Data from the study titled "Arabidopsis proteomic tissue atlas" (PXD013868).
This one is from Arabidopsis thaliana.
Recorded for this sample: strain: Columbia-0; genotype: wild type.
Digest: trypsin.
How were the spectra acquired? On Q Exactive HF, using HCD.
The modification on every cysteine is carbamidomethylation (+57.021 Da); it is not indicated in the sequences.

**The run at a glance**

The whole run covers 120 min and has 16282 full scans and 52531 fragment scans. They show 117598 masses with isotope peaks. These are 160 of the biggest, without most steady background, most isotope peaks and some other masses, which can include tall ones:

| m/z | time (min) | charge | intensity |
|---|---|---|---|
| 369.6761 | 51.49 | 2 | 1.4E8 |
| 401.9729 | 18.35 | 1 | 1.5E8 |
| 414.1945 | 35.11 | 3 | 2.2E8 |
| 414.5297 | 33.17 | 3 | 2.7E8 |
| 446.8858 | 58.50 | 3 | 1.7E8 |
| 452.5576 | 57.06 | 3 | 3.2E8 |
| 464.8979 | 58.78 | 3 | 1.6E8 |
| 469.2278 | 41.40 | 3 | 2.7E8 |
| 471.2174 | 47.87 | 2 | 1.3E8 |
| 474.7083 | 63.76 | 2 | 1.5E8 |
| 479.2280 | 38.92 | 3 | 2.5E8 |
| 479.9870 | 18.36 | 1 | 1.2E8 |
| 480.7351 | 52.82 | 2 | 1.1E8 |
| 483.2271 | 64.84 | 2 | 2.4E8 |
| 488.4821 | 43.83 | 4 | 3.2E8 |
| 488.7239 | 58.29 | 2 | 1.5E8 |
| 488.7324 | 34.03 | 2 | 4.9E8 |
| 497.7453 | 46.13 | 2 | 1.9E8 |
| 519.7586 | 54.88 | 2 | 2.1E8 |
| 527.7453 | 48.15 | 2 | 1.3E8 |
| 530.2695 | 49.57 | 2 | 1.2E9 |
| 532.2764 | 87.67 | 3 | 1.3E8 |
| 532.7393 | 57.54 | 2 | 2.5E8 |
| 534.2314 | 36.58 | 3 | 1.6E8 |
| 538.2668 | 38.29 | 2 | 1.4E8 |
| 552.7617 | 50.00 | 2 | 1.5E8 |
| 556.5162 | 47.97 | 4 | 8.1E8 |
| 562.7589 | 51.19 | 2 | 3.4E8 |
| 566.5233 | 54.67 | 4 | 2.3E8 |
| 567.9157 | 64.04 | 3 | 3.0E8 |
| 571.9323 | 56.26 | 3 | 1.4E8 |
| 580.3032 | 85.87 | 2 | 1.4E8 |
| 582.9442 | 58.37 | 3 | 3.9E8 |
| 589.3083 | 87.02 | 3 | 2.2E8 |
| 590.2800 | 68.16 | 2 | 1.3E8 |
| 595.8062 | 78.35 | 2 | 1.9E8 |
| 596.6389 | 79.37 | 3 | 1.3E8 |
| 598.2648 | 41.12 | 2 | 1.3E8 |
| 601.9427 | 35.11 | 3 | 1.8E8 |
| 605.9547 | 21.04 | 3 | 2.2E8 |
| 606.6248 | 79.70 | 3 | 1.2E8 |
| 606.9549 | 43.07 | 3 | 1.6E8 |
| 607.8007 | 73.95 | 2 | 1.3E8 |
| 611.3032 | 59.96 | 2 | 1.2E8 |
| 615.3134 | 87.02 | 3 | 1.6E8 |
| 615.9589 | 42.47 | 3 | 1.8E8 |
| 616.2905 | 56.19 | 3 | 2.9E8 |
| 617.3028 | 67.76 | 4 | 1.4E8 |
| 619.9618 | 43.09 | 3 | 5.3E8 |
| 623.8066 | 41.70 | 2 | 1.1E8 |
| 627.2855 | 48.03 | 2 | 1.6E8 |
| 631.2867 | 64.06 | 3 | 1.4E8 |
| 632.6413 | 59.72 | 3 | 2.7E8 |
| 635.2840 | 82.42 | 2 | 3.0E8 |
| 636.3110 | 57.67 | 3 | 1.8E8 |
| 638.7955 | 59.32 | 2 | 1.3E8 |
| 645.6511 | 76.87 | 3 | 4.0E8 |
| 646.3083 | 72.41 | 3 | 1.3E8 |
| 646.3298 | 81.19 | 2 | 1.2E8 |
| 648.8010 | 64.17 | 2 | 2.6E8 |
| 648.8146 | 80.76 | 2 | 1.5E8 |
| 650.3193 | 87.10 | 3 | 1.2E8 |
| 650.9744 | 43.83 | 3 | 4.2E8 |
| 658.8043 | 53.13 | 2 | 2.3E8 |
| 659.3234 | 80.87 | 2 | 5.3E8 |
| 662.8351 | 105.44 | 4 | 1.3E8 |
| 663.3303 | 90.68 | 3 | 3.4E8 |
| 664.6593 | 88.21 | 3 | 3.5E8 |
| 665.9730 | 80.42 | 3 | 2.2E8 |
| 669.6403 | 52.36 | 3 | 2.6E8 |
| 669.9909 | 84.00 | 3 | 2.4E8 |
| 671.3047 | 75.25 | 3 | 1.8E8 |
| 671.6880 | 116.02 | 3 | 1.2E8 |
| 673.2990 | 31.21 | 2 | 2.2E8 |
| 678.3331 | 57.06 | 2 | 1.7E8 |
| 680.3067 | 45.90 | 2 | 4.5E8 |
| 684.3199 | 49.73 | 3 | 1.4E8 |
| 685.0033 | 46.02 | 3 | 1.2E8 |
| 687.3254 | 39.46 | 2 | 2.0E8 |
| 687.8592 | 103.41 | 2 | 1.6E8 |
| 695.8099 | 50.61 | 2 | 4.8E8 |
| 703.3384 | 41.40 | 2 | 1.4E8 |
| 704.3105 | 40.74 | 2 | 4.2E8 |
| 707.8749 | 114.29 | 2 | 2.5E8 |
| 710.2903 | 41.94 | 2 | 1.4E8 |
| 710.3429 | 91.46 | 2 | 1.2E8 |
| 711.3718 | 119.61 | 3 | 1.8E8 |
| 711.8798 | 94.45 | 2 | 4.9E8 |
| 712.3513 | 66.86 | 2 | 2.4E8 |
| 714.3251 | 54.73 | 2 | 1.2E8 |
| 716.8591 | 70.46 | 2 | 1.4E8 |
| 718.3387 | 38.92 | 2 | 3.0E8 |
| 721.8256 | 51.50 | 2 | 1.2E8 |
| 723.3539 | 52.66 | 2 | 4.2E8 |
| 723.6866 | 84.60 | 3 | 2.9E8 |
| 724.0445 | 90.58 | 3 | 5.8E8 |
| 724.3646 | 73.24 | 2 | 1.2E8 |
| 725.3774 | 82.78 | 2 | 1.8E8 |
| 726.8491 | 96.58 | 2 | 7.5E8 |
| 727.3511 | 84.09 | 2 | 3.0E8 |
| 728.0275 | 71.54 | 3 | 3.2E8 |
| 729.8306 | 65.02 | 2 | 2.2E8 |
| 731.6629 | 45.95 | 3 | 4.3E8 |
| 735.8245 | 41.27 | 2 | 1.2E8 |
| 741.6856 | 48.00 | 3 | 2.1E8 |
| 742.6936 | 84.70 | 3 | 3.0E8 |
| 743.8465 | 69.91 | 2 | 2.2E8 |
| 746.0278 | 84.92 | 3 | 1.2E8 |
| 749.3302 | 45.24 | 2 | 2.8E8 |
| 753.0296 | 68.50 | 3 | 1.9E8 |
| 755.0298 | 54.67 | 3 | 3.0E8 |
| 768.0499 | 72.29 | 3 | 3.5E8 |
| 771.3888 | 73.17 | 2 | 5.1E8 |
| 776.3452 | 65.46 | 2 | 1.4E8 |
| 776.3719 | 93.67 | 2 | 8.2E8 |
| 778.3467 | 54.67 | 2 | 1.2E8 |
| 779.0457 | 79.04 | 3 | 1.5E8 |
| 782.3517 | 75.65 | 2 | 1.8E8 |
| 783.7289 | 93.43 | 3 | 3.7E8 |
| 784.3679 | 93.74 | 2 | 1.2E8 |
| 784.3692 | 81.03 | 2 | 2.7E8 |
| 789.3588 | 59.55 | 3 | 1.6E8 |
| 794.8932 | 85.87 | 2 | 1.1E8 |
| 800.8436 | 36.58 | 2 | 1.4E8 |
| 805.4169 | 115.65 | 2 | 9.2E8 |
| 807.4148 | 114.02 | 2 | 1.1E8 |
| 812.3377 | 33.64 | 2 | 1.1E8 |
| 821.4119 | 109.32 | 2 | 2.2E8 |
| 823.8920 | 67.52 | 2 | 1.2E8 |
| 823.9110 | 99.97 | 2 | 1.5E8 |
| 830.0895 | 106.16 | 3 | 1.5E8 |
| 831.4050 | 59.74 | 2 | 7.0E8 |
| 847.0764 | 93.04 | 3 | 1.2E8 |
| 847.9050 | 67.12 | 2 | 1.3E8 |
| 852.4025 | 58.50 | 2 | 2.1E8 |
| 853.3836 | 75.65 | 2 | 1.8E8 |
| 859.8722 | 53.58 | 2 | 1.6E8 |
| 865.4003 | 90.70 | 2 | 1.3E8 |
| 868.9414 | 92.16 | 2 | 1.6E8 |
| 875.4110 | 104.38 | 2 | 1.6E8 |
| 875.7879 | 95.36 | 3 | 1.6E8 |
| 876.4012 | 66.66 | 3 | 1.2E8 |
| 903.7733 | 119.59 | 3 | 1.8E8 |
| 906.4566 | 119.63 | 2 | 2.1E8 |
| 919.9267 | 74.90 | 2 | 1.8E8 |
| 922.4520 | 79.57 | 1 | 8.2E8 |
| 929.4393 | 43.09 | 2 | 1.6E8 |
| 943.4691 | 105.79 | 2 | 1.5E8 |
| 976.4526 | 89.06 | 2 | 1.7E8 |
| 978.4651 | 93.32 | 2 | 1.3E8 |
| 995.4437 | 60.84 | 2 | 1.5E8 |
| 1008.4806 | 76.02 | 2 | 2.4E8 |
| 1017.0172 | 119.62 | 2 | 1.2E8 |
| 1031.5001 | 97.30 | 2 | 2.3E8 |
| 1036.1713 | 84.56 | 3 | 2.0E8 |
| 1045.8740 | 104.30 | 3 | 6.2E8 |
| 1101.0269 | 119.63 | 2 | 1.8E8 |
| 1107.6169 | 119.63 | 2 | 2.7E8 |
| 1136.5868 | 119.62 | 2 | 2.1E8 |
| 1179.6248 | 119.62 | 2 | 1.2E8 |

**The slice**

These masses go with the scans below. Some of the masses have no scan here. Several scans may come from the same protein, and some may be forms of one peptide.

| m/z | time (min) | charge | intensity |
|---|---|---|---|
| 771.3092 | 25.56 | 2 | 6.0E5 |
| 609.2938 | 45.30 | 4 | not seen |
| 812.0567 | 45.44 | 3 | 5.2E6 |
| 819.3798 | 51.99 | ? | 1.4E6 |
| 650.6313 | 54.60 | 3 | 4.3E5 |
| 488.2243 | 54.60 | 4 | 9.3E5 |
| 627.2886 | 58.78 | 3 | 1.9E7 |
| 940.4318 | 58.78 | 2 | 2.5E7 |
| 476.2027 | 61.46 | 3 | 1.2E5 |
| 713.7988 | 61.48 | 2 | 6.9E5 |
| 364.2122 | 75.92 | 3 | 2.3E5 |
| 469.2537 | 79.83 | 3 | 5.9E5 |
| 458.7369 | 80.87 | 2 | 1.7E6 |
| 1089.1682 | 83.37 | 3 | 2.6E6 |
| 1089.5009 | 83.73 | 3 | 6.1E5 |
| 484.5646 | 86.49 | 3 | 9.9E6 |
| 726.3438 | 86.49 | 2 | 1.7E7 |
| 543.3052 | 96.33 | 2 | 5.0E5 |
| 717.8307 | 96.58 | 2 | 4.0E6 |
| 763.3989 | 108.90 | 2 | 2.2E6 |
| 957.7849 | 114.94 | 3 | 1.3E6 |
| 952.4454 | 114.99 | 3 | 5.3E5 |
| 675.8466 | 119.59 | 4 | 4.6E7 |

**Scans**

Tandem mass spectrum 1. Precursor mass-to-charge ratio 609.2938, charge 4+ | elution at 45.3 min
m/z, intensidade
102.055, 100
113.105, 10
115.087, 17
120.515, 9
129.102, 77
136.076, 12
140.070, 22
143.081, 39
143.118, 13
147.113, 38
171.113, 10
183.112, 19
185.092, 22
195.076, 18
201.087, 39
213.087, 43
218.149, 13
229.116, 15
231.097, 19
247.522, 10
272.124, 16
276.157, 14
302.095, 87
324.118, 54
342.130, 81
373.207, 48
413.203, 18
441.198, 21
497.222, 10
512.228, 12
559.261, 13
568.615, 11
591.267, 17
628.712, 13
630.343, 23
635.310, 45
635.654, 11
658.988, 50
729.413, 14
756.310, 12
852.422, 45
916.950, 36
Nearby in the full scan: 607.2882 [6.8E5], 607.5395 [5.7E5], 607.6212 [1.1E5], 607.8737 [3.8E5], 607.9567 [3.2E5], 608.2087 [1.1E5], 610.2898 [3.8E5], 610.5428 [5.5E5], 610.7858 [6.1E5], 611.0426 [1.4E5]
Proposed sequence: ETEVAAEADTKETEEAVKEPEK as its M+1 isotope [fairly confident]
Fragment matches: a1 = 102.055; int(AA-CO) = 115.087; y1-H2O = 129.102; int(AA) = 143.081; int(VA-CO) = 143.118; y1 = 147.113; int(VA) = 171.113; int(AE) = 201.087; b2-H2O = 213.087; int(EV) = 229.116; b2 = 231.097; int(AAE) = 272.124; y2 = 276.157; b3-H2O = 342.130; y3 = 373.207; b4-H2O = 441.198; b5-H2O = 512.228; y15(3+) = 568.615; y5 = 630.343; y17(3+) = 635.310; y18(3+) = 658.988; y6 = 729.413; y15(2+) = 852.422; y16(2+) = 916.950

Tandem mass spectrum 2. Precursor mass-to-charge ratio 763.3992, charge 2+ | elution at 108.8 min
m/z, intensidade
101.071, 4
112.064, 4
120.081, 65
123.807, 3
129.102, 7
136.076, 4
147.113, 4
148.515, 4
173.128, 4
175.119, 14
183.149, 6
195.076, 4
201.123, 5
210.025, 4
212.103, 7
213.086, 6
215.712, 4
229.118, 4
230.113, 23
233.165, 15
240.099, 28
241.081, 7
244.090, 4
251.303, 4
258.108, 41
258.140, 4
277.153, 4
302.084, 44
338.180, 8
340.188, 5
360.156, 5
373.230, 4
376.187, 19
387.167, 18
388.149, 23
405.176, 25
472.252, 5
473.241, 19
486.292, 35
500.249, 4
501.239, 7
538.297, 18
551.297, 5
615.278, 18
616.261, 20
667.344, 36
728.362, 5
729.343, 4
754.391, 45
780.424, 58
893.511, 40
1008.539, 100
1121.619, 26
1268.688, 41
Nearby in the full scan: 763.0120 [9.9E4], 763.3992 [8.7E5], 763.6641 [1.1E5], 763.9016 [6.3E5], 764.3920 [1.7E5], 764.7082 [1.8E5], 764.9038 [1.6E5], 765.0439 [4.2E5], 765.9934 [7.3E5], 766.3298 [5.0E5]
Proposed sequence: QEFIDIIETVYR [confident]
Fragment matches: a1 = 101.071; imm(F) = 120.081; imm(Y) = 136.076; int(TV-CO) = 173.128; y1 = 175.119; int(TV) = 201.123; int(ID) = 229.118; a2 = 230.113; b2-H2O = 240.099; b2-NH3 = 241.081; b2 = 258.108; y2 = 338.180; int(FID) = 376.187; b3-H2O = 387.167; b3-NH3 = 388.149; b3 = 405.176; b4-H2O = 500.249; b4-NH3 = 501.239; y4 = 538.297; b5-H2O = 615.278; b5-NH3 = 616.261; y5 = 667.344; b6-H2O = 728.362; b6-NH3 = 729.343; precursor-H2O(2+) = 754.391; y6 = 780.424; y7 = 893.511; y8 = 1008.539; y9 = 1121.619; y10 = 1268.688

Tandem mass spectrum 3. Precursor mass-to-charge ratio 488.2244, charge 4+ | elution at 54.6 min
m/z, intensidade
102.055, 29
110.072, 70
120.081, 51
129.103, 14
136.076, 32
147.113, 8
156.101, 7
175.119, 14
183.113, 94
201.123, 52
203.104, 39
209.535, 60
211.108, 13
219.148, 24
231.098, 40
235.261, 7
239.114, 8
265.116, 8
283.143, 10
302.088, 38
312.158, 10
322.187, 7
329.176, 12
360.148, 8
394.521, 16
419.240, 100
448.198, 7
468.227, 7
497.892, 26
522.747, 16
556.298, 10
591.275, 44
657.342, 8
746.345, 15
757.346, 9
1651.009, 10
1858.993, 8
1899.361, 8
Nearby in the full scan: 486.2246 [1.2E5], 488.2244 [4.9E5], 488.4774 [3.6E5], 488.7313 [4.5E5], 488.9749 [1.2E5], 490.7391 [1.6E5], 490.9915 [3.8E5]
Proposed sequence: EVTEYFHGNSETHPFR [confident]
Fragment matches: a1 = 102.055; imm(H) = 110.072; imm(F) = 120.081; imm(Y) = 136.076; y1 = 175.119; a2 = 201.123; int(TE-CO) = 203.104; b2-H2O = 211.108; int(TE) = 231.098; int(TH) = 239.114; b3-H2O = 312.158; y2 = 322.187; y5(2+) = 329.176; y10(3+) = 394.521; y3 = 419.240; int(YFH) = 448.198; y12(3+) = 497.892; y9(2+) = 522.747; y4 = 556.298; y10(2+) = 591.275; y5 = 657.342; y12(2+) = 746.345

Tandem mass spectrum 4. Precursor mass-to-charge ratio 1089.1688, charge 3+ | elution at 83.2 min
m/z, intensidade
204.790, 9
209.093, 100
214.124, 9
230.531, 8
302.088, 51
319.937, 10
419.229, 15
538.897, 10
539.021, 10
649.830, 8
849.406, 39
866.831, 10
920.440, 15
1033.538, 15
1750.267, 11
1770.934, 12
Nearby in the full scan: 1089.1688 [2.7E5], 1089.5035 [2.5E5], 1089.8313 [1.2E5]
Proposed sequence: MKEITGSGIFSVYEENDDSELASANSATNGK as its M+1 isotope [tentative]
Fragment matches: y4 = 419.229; y9 = 849.406; y10 = 920.440; y11 = 1033.538

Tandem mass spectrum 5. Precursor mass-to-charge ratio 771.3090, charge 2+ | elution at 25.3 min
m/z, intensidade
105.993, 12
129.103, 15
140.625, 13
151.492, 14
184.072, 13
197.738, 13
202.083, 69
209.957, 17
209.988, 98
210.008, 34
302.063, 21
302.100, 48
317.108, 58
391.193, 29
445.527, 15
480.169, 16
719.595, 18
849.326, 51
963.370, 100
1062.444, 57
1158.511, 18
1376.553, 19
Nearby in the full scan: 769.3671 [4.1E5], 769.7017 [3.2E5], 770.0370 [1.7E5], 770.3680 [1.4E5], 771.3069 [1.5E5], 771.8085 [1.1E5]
Proposed sequence: NSDYVNNDGGDSER [fairly confident]
Fragment matches: b2-H2O = 184.072; b2 = 202.083; b3 = 317.108; y3 = 391.193; b4 = 480.169; y8 = 849.326; y9 = 963.370; y10 = 1062.444

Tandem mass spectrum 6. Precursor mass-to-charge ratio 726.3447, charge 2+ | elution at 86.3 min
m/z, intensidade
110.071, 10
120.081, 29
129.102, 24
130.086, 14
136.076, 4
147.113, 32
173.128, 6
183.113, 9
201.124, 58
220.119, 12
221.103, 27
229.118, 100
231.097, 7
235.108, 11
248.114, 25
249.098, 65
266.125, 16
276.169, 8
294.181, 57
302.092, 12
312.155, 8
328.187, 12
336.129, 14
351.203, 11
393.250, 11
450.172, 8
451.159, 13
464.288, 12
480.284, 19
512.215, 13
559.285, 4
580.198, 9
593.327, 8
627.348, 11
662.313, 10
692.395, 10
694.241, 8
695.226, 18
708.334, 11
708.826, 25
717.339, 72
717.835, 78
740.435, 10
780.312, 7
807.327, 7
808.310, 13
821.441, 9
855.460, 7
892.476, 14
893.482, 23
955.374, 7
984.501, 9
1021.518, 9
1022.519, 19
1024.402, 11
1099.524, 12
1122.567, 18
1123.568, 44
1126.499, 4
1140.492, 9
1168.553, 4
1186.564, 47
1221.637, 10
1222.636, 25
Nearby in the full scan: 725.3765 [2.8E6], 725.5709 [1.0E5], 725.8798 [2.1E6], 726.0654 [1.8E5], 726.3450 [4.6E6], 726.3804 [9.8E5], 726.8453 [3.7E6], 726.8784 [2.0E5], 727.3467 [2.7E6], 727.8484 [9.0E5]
Proposed sequence: QHSDEDIFSVFK [confident]
Fragment matches: imm(H) = 110.071; imm(F) = 120.081; y1-H2O = 129.102; y1-NH3 = 130.086; y1 = 147.113; int(FS) = 235.108; b2-H2O = 248.114; b2-NH3 = 249.098; b2 = 266.125; y2-H2O = 276.169; y2 = 294.181; b3-NH3 = 336.129; y3 = 393.250; b4-H2O = 450.172; b4-NH3 = 451.159; y4 = 480.284; b5-NH3 = 580.198; y5 = 627.348; y11(2+) = 662.313; b6-H2O = 694.241; b6-NH3 = 695.226; precursor-H2O(2+) = 717.339; precursor-NH3(2+) = 717.835; y6 = 740.435; b7-H2O = 807.327; b7-NH3 = 808.310; y7 = 855.460; b8-NH3 = 955.374; y8 = 984.501; y9 = 1099.524; b10-H2O = 1140.492; y10-H2O = 1168.553; y10 = 1186.564
Probable second peptide in the scan: VEVTEAEVELGFK, 2+, precursor 725.38. Ions: b2 = 229.118; b3 = 328.187; y3 = 351.203; y4 = 464.288; y5 = 593.327; y6 = 692.395; y7 = 821.441; y8 = 892.476; y9 = 1021.518; y10 = 1122.567; y11 = 1221.637

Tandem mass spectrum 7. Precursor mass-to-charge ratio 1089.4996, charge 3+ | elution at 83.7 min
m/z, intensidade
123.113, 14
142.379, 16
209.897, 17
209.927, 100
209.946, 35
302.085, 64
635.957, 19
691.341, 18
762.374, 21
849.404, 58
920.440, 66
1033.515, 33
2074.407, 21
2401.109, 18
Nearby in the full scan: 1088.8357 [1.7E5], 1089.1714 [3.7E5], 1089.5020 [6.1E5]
Proposed sequence: MKEITGSGIFSVYEENDDSELASANSATNGK as its M+2 isotope [tentative] or MKEITGSGIFSVYEEN[Deamidated]DDSELASANSATNGK as its M+1 isotope [doubtful]
The extra dalton could be deamidation or an isotope peak.
Fragment matches, taking the likeliest candidate: y7 = 691.341; y8 = 762.374; y9 = 849.404; y10 = 920.440; y11 = 1033.515

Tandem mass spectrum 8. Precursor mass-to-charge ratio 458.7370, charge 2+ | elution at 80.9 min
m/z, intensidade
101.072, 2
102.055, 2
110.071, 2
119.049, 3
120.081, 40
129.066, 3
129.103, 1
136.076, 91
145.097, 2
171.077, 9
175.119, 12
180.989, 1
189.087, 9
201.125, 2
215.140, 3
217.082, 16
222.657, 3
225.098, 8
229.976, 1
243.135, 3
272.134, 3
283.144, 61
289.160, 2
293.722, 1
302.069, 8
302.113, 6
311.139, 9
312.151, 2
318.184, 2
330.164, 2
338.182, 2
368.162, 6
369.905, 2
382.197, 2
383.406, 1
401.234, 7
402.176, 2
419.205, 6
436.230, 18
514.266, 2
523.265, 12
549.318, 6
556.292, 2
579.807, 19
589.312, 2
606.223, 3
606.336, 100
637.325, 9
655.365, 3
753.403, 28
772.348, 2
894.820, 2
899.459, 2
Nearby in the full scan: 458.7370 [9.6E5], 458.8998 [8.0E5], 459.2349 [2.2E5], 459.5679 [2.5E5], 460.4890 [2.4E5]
Proposed sequence: YFGIFNR [confident]
Fragment matches: imm(F) = 120.081; imm(Y) = 136.076; y1 = 175.119; y2-NH3 = 272.134; a2 = 283.144; y2 = 289.160; b2 = 311.139; b3 = 368.162; y3-NH3 = 419.205; y3 = 436.230; y4 = 549.318; y5-NH3 = 589.312; y5 = 606.336; y6 = 753.403

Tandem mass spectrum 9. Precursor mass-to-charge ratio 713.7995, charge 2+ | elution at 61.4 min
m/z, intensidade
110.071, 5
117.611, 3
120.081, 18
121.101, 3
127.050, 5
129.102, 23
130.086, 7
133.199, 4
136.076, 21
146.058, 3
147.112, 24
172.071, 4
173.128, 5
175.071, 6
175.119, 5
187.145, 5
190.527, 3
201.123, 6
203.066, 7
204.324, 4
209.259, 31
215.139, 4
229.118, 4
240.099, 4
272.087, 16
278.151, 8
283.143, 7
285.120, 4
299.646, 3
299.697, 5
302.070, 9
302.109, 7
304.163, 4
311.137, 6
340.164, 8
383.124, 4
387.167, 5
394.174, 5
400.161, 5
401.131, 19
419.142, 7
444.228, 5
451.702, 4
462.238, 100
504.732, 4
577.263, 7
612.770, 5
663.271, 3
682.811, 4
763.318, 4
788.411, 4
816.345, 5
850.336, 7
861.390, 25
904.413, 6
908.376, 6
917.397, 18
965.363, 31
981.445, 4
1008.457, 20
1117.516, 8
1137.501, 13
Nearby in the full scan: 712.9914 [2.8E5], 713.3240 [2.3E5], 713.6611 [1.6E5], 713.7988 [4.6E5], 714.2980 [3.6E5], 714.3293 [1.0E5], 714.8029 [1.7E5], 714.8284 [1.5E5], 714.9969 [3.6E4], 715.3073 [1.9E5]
Proposed sequence: DSSEFFHDPSMK [confident]
Fragment matches: imm(H) = 110.071; imm(F) = 120.081; y1-H2O = 129.102; y1-NH3 = 130.086; y1 = 147.112; a2 = 175.071; b2 = 203.066; b3-H2O = 272.087; y2 = 278.151; int(FHD) = 400.161; b4-H2O = 401.131; b4 = 419.142; y4-H2O = 444.228; y4 = 462.238; y8(2+) = 504.732; y5 = 577.263; y10(2+) = 612.770; b7 = 850.336; y7 = 861.390; b8 = 965.363; y8 = 1008.457; y9 = 1137.501

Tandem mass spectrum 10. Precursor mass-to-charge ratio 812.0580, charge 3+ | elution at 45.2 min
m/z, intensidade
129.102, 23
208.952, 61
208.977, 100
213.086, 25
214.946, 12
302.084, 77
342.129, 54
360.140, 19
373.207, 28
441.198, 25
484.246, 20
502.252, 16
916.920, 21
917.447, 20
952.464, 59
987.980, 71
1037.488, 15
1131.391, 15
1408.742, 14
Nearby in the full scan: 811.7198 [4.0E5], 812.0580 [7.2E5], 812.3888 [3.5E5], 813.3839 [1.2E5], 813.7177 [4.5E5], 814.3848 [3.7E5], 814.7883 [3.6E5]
Proposed sequence: ETEVAAEADTKETEEAVKEPEK as its M+1 isotope [tentative]
Fragment matches: y1-H2O = 129.102; b2-H2O = 213.086; b3-H2O = 342.129; b3 = 360.140; y3 = 373.207; b4-H2O = 441.198; y4-H2O = 484.246; y4 = 502.252; y17(2+) = 952.464; y18(2+) = 987.980

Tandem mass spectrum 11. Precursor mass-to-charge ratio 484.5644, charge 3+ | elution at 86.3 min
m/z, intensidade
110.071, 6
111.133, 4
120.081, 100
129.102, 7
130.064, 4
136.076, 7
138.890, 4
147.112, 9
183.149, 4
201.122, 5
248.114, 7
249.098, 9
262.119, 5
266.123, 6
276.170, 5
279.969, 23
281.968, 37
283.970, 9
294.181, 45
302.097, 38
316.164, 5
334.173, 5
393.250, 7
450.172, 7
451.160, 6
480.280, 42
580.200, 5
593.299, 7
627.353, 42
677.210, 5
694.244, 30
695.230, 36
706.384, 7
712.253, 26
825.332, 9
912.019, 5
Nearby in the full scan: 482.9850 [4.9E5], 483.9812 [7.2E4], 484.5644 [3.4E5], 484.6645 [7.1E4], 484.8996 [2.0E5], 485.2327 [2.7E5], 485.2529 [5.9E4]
Same neutral mass as scan 6, in a different charge state and at about the same time. Shared peaks include that scan's b2, y1, y2, y3, y4 and y5.
Proposed sequence: QHSDEDIFSVFK [confident]
Fragment matches: imm(H) = 110.071; imm(F) = 120.081; y1-H2O = 129.102; y1 = 147.112; b2-H2O = 248.114; b2-NH3 = 249.098; b2 = 266.123; y2-H2O = 276.170; y2 = 294.181; int(FSV-H2O) = 316.164; int(FSV) = 334.173; y3 = 393.250; b4-H2O = 450.172; b4-NH3 = 451.160; y4 = 480.280; b5-NH3 = 580.200; y5 = 627.353; b6-H2O = 694.244; b6-NH3 = 695.230; b6 = 712.253; b7 = 825.332

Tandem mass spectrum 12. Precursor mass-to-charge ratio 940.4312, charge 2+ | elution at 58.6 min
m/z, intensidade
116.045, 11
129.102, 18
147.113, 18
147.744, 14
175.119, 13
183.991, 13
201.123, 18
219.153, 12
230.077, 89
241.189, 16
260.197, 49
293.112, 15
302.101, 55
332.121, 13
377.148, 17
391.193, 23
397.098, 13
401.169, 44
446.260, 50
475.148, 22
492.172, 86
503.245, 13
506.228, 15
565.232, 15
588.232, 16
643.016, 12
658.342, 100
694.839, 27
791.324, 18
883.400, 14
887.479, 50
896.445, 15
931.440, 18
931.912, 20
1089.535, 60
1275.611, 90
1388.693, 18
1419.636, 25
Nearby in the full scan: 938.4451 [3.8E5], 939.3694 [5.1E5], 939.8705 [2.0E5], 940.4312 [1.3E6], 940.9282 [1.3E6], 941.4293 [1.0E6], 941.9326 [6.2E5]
Proposed sequence: DNFDLGESDTKPDGELK [confident]
Fragment matches: y1-H2O = 129.102; y1 = 147.113; b2 = 230.077; y2 = 260.197; b3 = 377.148; y4 = 446.260; b4-NH3 = 475.148; b4 = 492.172; b5-NH3 = 588.232; y6 = 658.342; y13(2+) = 694.839; b7 = 791.324; y8 = 887.479; precursor-H2O(2+) = 931.440; precursor-NH3(2+) = 931.912; y10 = 1089.535; y12 = 1275.611; y13 = 1388.693

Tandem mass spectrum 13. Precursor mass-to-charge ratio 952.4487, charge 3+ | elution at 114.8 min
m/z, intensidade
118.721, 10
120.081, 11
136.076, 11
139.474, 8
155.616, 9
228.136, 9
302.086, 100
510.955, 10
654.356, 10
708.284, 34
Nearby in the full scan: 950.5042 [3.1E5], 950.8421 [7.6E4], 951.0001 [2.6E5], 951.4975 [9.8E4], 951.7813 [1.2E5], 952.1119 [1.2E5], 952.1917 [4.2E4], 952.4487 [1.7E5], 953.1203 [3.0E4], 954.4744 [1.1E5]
Proposed sequence: NINVNVVCPGFIASDMTAELGEDMEK as its M+2 isotope [tentative]
Fragment matches: imm(F) = 120.081; b2 = 228.136; b6 = 654.356; y6 = 708.284

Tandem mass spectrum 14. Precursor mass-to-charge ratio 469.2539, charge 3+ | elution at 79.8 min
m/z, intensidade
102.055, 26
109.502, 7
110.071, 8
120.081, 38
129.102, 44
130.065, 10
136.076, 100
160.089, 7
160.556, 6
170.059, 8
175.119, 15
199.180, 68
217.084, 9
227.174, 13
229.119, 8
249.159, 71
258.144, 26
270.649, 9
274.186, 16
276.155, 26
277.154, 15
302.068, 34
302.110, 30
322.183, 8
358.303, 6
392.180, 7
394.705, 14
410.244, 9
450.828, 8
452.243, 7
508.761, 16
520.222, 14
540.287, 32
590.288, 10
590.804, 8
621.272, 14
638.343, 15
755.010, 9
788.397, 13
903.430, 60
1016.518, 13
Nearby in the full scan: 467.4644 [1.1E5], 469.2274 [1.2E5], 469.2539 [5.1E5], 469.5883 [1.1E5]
Proposed sequence: LLYLDTFHEVR [confident]
Fragment matches: imm(E) = 102.055; imm(H) = 110.071; imm(F) = 120.081; imm(Y) = 136.076; y1 = 175.119; a2 = 199.180; int(DT) = 217.084; b2 = 227.174; int(LD) = 229.119; int(LY-CO) = 249.159; y4(2+) = 270.649; y2 = 274.186; int(LY) = 277.154; int(YLD) = 392.180; y6(2+) = 394.705; y8(2+) = 508.761; y4 = 540.287; y9(2+) = 590.288; y6 = 788.397; y7 = 903.430; y8 = 1016.518

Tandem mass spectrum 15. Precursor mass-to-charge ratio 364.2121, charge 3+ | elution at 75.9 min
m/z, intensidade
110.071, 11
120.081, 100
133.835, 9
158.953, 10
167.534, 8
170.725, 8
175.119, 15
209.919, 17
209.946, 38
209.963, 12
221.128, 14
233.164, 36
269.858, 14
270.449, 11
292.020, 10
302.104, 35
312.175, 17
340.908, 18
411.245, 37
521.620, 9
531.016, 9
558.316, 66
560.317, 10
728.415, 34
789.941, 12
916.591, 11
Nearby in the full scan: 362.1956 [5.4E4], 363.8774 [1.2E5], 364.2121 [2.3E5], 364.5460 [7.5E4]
Proposed sequence: IFTGLFVHR as its M+1 isotope [confident]
Fragment matches: imm(H) = 110.071; imm(F) = 120.081; y1 = 175.119; a2 = 233.164; y2 = 312.175; y3 = 411.245; y4 = 558.316; y6 = 728.415

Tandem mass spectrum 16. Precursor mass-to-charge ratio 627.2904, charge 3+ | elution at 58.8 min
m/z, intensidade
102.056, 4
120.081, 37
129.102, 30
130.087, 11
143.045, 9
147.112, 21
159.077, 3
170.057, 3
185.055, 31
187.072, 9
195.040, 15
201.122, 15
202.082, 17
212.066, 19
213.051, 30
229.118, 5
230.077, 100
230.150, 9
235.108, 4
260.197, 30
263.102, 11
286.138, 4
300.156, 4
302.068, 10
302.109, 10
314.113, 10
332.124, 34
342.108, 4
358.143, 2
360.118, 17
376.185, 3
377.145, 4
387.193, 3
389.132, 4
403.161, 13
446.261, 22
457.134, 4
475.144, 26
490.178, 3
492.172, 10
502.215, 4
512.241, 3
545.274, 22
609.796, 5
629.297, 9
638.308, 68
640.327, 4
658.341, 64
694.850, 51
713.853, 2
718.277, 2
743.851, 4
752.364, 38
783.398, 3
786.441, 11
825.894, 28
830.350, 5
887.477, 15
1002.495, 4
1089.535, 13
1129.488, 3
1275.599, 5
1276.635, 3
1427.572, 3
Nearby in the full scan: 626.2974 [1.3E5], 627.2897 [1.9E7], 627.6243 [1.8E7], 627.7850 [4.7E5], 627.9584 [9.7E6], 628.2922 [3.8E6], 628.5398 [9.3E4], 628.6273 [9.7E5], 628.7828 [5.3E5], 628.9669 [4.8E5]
Same neutral mass as scan 12, at another charge and at about the same time. Recurring here: scan 12's y1, y2, y4, y6, y8, y10, y12 and y13(2+).
Proposed sequence: DNFDLGESDTKPDGELK [confident]
Fragment matches: imm(E) = 102.056; imm(F) = 120.081; y1-H2O = 129.102; y1-NH3 = 130.087; y1 = 147.112; int(GE-CO) = 159.077; int(GE) = 187.072; int(DL-CO) = 201.122; a2 = 202.082; b2-H2O = 212.066; b2-NH3 = 213.051; int(DL) = 229.118; b2 = 230.077; int(TK) = 230.150; int(FD-CO) = 235.108; y2 = 260.197; int(FD) = 263.102; int(DLG) = 286.138; int(LGE) = 300.156; b3-NH3 = 360.118; int(FDL) = 376.185; b3 = 377.145; int(GESD) = 389.132; y4 = 446.261; b4-NH3 = 475.144; b4 = 492.172; y10(2+) = 545.274; y11(2+) = 609.796; y12-H2O(2+) = 629.297; y12(2+) = 638.308; y6-H2O = 640.327; y6 = 658.341; y13(2+) = 694.850; y14-NH3(2+) = 743.851; y14(2+) = 752.364; y7 = 786.441; y15(2+) = 825.894; y8 = 887.477; y9 = 1002.495; y10 = 1089.535; y12 = 1275.599

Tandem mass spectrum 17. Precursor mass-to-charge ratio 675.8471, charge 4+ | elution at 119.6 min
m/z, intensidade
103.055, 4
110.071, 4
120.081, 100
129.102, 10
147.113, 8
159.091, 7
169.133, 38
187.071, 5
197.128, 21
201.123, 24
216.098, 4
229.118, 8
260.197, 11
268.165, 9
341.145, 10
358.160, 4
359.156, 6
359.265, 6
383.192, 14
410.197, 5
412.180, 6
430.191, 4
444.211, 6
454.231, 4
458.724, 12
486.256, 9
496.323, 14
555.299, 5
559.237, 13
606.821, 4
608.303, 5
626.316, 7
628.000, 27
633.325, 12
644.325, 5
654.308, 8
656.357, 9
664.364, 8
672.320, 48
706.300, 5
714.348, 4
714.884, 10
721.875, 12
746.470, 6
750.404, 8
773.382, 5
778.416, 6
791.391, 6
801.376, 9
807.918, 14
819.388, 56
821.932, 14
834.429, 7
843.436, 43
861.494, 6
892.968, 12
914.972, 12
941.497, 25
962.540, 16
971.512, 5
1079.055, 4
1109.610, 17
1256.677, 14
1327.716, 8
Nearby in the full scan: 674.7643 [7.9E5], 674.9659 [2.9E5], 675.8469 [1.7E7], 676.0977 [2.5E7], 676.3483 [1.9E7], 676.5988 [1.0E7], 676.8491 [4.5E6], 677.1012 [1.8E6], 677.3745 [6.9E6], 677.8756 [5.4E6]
Proposed sequence: DAKEDLFPVADATAFFTDLHHVLK [confident]
Fragment matches: imm(H) = 110.071; imm(F) = 120.081; y1-H2O = 129.102; y1 = 147.113; int(PV-CO) = 169.133; b2 = 187.071; int(PV) = 197.128; int(DL-CO) = 201.123; int(DL) = 229.118; y2 = 260.197; int(PVA) = 268.165; int(EDL) = 358.160; int(ADAT) = 359.156; y3 = 359.265; int(PVAD) = 383.192; b7(2+) = 410.197; b4 = 444.211; int(PVADA) = 454.231; b8(2+) = 458.724; int(KEDL) = 486.256; y4 = 496.323; b5 = 559.237; y17(3+) = 628.000; a6 = 644.325; b6-H2O = 654.308; y11(2+) = 664.364; b6 = 672.320; y12(2+) = 714.884; y6 = 746.470; y13(2+) = 750.404; a7 = 791.391; b7-H2O = 801.376; y14(2+) = 807.918; b7 = 819.388; y15-H2O(2+) = 834.429; y15(2+) = 843.436; y7 = 861.494; y16(2+) = 892.968; y17(2+) = 941.497; y8 = 962.540; y9 = 1109.610; y10 = 1256.677; y11 = 1327.716

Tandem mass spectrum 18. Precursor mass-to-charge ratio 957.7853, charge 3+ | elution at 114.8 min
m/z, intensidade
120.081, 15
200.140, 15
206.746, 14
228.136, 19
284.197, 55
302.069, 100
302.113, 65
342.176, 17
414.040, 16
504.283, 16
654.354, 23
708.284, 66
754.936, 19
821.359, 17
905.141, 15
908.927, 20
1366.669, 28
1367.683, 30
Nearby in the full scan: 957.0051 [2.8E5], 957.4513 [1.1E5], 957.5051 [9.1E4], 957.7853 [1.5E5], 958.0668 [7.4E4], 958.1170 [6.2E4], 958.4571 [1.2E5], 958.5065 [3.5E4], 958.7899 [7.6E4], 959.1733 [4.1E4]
Proposed sequence: NINVNVVCPGFIASDM[Oxidation]TAELGEDMEK as its M+2 isotope [tentative]
Fragment matches: imm(F) = 120.081; a2 = 200.140; b2 = 228.136; b3 = 342.176; b6 = 654.354; y6 = 708.284

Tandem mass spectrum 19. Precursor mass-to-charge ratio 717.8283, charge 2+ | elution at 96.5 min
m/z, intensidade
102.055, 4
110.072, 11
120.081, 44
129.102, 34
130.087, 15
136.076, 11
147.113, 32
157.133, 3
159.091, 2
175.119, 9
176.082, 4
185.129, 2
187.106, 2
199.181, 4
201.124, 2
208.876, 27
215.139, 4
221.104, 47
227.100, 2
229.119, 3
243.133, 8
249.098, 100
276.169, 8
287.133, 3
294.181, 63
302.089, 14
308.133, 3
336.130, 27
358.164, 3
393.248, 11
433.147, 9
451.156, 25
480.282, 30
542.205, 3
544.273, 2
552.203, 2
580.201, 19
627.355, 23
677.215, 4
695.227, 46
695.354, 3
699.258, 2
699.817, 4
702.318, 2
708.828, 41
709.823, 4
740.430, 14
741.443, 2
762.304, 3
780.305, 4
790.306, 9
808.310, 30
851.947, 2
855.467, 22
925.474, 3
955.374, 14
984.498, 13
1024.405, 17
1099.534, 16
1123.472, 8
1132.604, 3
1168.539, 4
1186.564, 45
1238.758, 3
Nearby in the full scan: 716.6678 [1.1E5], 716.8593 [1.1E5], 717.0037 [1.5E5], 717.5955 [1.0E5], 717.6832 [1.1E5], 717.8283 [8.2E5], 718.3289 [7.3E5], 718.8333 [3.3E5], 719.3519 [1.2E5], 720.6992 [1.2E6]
Relative to scan 11, this peptide measures about 17.03 Da lighter. Recurring here: that scan's y1, y2, y3, y4 and y5. Moved by the same mass: that scan's b2 to 249.098, b6 to 695.227, b7 to 808.310.
Proposed sequence: [Gln->pyro-Glu]-QHSDEDIFSVFK [confident]
Fragment matches: imm(E) = 102.055; imm(H) = 110.072; imm(F) = 120.081; y1-H2O = 129.102; y1-NH3 = 130.087; y1 = 147.113; int(SV) = 187.106; int(DI-CO) = 201.124; a2 = 221.104; int(DI) = 229.119; b2 = 249.098; y2-H2O = 276.169; y2 = 294.181; a3 = 308.133; b3 = 336.130; int(EDI) = 358.164; y3 = 393.248; b4-H2O = 433.147; b4 = 451.156; y4 = 480.282; a5 = 552.203; b5 = 580.201; y5 = 627.355; b6-H2O = 677.215; b6 = 695.227; precursor-H2O(2+) = 708.828; y6 = 740.430; b7-H2O = 790.306; b7 = 808.310; y7 = 855.467; b8 = 955.374; y8 = 984.498; b9-H2O = 1024.405; y9 = 1099.534; b10-H2O = 1123.472; y10-H2O = 1168.539; y10 = 1186.564

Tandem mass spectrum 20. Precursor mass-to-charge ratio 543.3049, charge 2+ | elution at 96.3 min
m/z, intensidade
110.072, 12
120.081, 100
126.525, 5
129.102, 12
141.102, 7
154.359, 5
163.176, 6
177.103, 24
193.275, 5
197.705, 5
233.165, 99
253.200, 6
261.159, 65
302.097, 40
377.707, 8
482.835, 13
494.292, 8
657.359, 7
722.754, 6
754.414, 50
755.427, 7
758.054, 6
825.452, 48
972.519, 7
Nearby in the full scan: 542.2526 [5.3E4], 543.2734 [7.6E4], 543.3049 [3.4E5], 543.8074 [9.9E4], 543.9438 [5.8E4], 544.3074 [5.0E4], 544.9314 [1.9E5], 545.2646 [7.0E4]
Proposed sequence: LFAPYSIFK [confident]
Fragment matches: imm(F) = 120.081; y1-H2O = 129.102; a2 = 233.165; b2 = 261.159; y6(2+) = 377.707; y4 = 494.292; y5 = 657.359; y6 = 754.414; y7 = 825.452; y8 = 972.519

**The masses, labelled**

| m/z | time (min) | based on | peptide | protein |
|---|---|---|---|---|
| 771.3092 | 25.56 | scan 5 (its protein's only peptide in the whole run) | NSDYVNNDGGDSER | ATJ1 (rests on one peptide) |
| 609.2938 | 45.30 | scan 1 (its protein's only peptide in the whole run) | ETEVAAEADTKETEEAVKEPEK as its M+1 isotope | SIT4 phosphatase-associated family protein (F4I6B2) (rests on one peptide) |
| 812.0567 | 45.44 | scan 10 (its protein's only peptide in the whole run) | ETEVAAEADTKETEEAVKEPEK as its M+1 isotope (uncertain) | SIT4 phosphatase-associated family protein (F4I6B2), if the peptide is right (rests on one peptide) |
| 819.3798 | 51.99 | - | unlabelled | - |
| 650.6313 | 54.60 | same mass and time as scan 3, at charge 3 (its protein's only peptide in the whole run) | EVTEYFHGNSETHPFR | FH2 (rests on one peptide) |
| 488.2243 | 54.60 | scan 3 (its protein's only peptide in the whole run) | EVTEYFHGNSETHPFR | FH2 (rests on one peptide) |
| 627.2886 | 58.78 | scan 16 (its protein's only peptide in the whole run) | DNFDLGESDTKPDGELK | DUF4057 domain-containing protein (A0A654EFG8) (rests on one peptide) |
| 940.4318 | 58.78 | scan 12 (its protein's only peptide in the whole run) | DNFDLGESDTKPDGELK | DUF4057 domain-containing protein (A0A654EFG8) (rests on one peptide) |
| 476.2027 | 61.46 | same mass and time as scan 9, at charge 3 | DSSEFFHDPSMK | WHY2 |
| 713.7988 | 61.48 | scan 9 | DSSEFFHDPSMK | WHY2 |
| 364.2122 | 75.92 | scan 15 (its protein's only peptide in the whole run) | IFTGLFVHR as its M+1 isotope | SCC3 (rests on one peptide) |
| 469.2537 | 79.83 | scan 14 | LLYLDTFHEVR | GIP1 |
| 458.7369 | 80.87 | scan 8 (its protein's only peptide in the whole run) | YFGIFNR | LECRK17 (rests on one peptide) |
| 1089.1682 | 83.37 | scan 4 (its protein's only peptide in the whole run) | MKEITGSGIFSVYEENDDSELASANSATNGK as its M+1 isotope (uncertain) | DUF4057 domain-containing protein (A0A654EFG8), if the peptide is right (rests on one peptide) |
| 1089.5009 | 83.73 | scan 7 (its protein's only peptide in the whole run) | MKEITGSGIFSVYEENDDSELASANSATNGK as its M+2 isotope (uncertain) | DUF4057 domain-containing protein (A0A654EFG8), if the peptide is right (rests on one peptide) |
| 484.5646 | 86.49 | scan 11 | QHSDEDIFSVFK | GIP1 |
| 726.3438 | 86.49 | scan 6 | QHSDEDIFSVFK | GIP1 |
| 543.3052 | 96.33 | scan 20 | LFAPYSIFK | WHY2 |
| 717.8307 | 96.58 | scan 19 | [Gln->pyro-Glu]-QHSDEDIFSVFK | GIP1 |
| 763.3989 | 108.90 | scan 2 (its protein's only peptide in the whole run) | QEFIDIIETVYR | YLS8 (rests on one peptide) |
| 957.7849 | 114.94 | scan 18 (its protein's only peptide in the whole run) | NINVNVVCPGFIASDM[Oxidation]TAELGEDMEK as its M+2 isotope (uncertain) | At1g24360, if the peptide is right (rests on one peptide) |
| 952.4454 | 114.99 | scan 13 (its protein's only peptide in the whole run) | NINVNVVCPGFIASDMTAELGEDMEK as its M+2 isotope (uncertain) | At1g24360, if the peptide is right (rests on one peptide) |
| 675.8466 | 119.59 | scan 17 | DAKEDLFPVADATAFFTDLHHVLK | AMPD |

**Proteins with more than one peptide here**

- Scans 6, 11, 14 and 19: 2 peptides of GBF-interacting protein 1 (GIP1, Q8VZS6). These scans cover residues 32-43 and 56-66 of its 567 residues.
- Scans 9 and 20: 2 peptides of Single-stranded DNA-binding protein WHY2, mitochondrial (WHY2, Q8VYF7). These scans cover residues 54-62 and 130-141 of its 238 residues.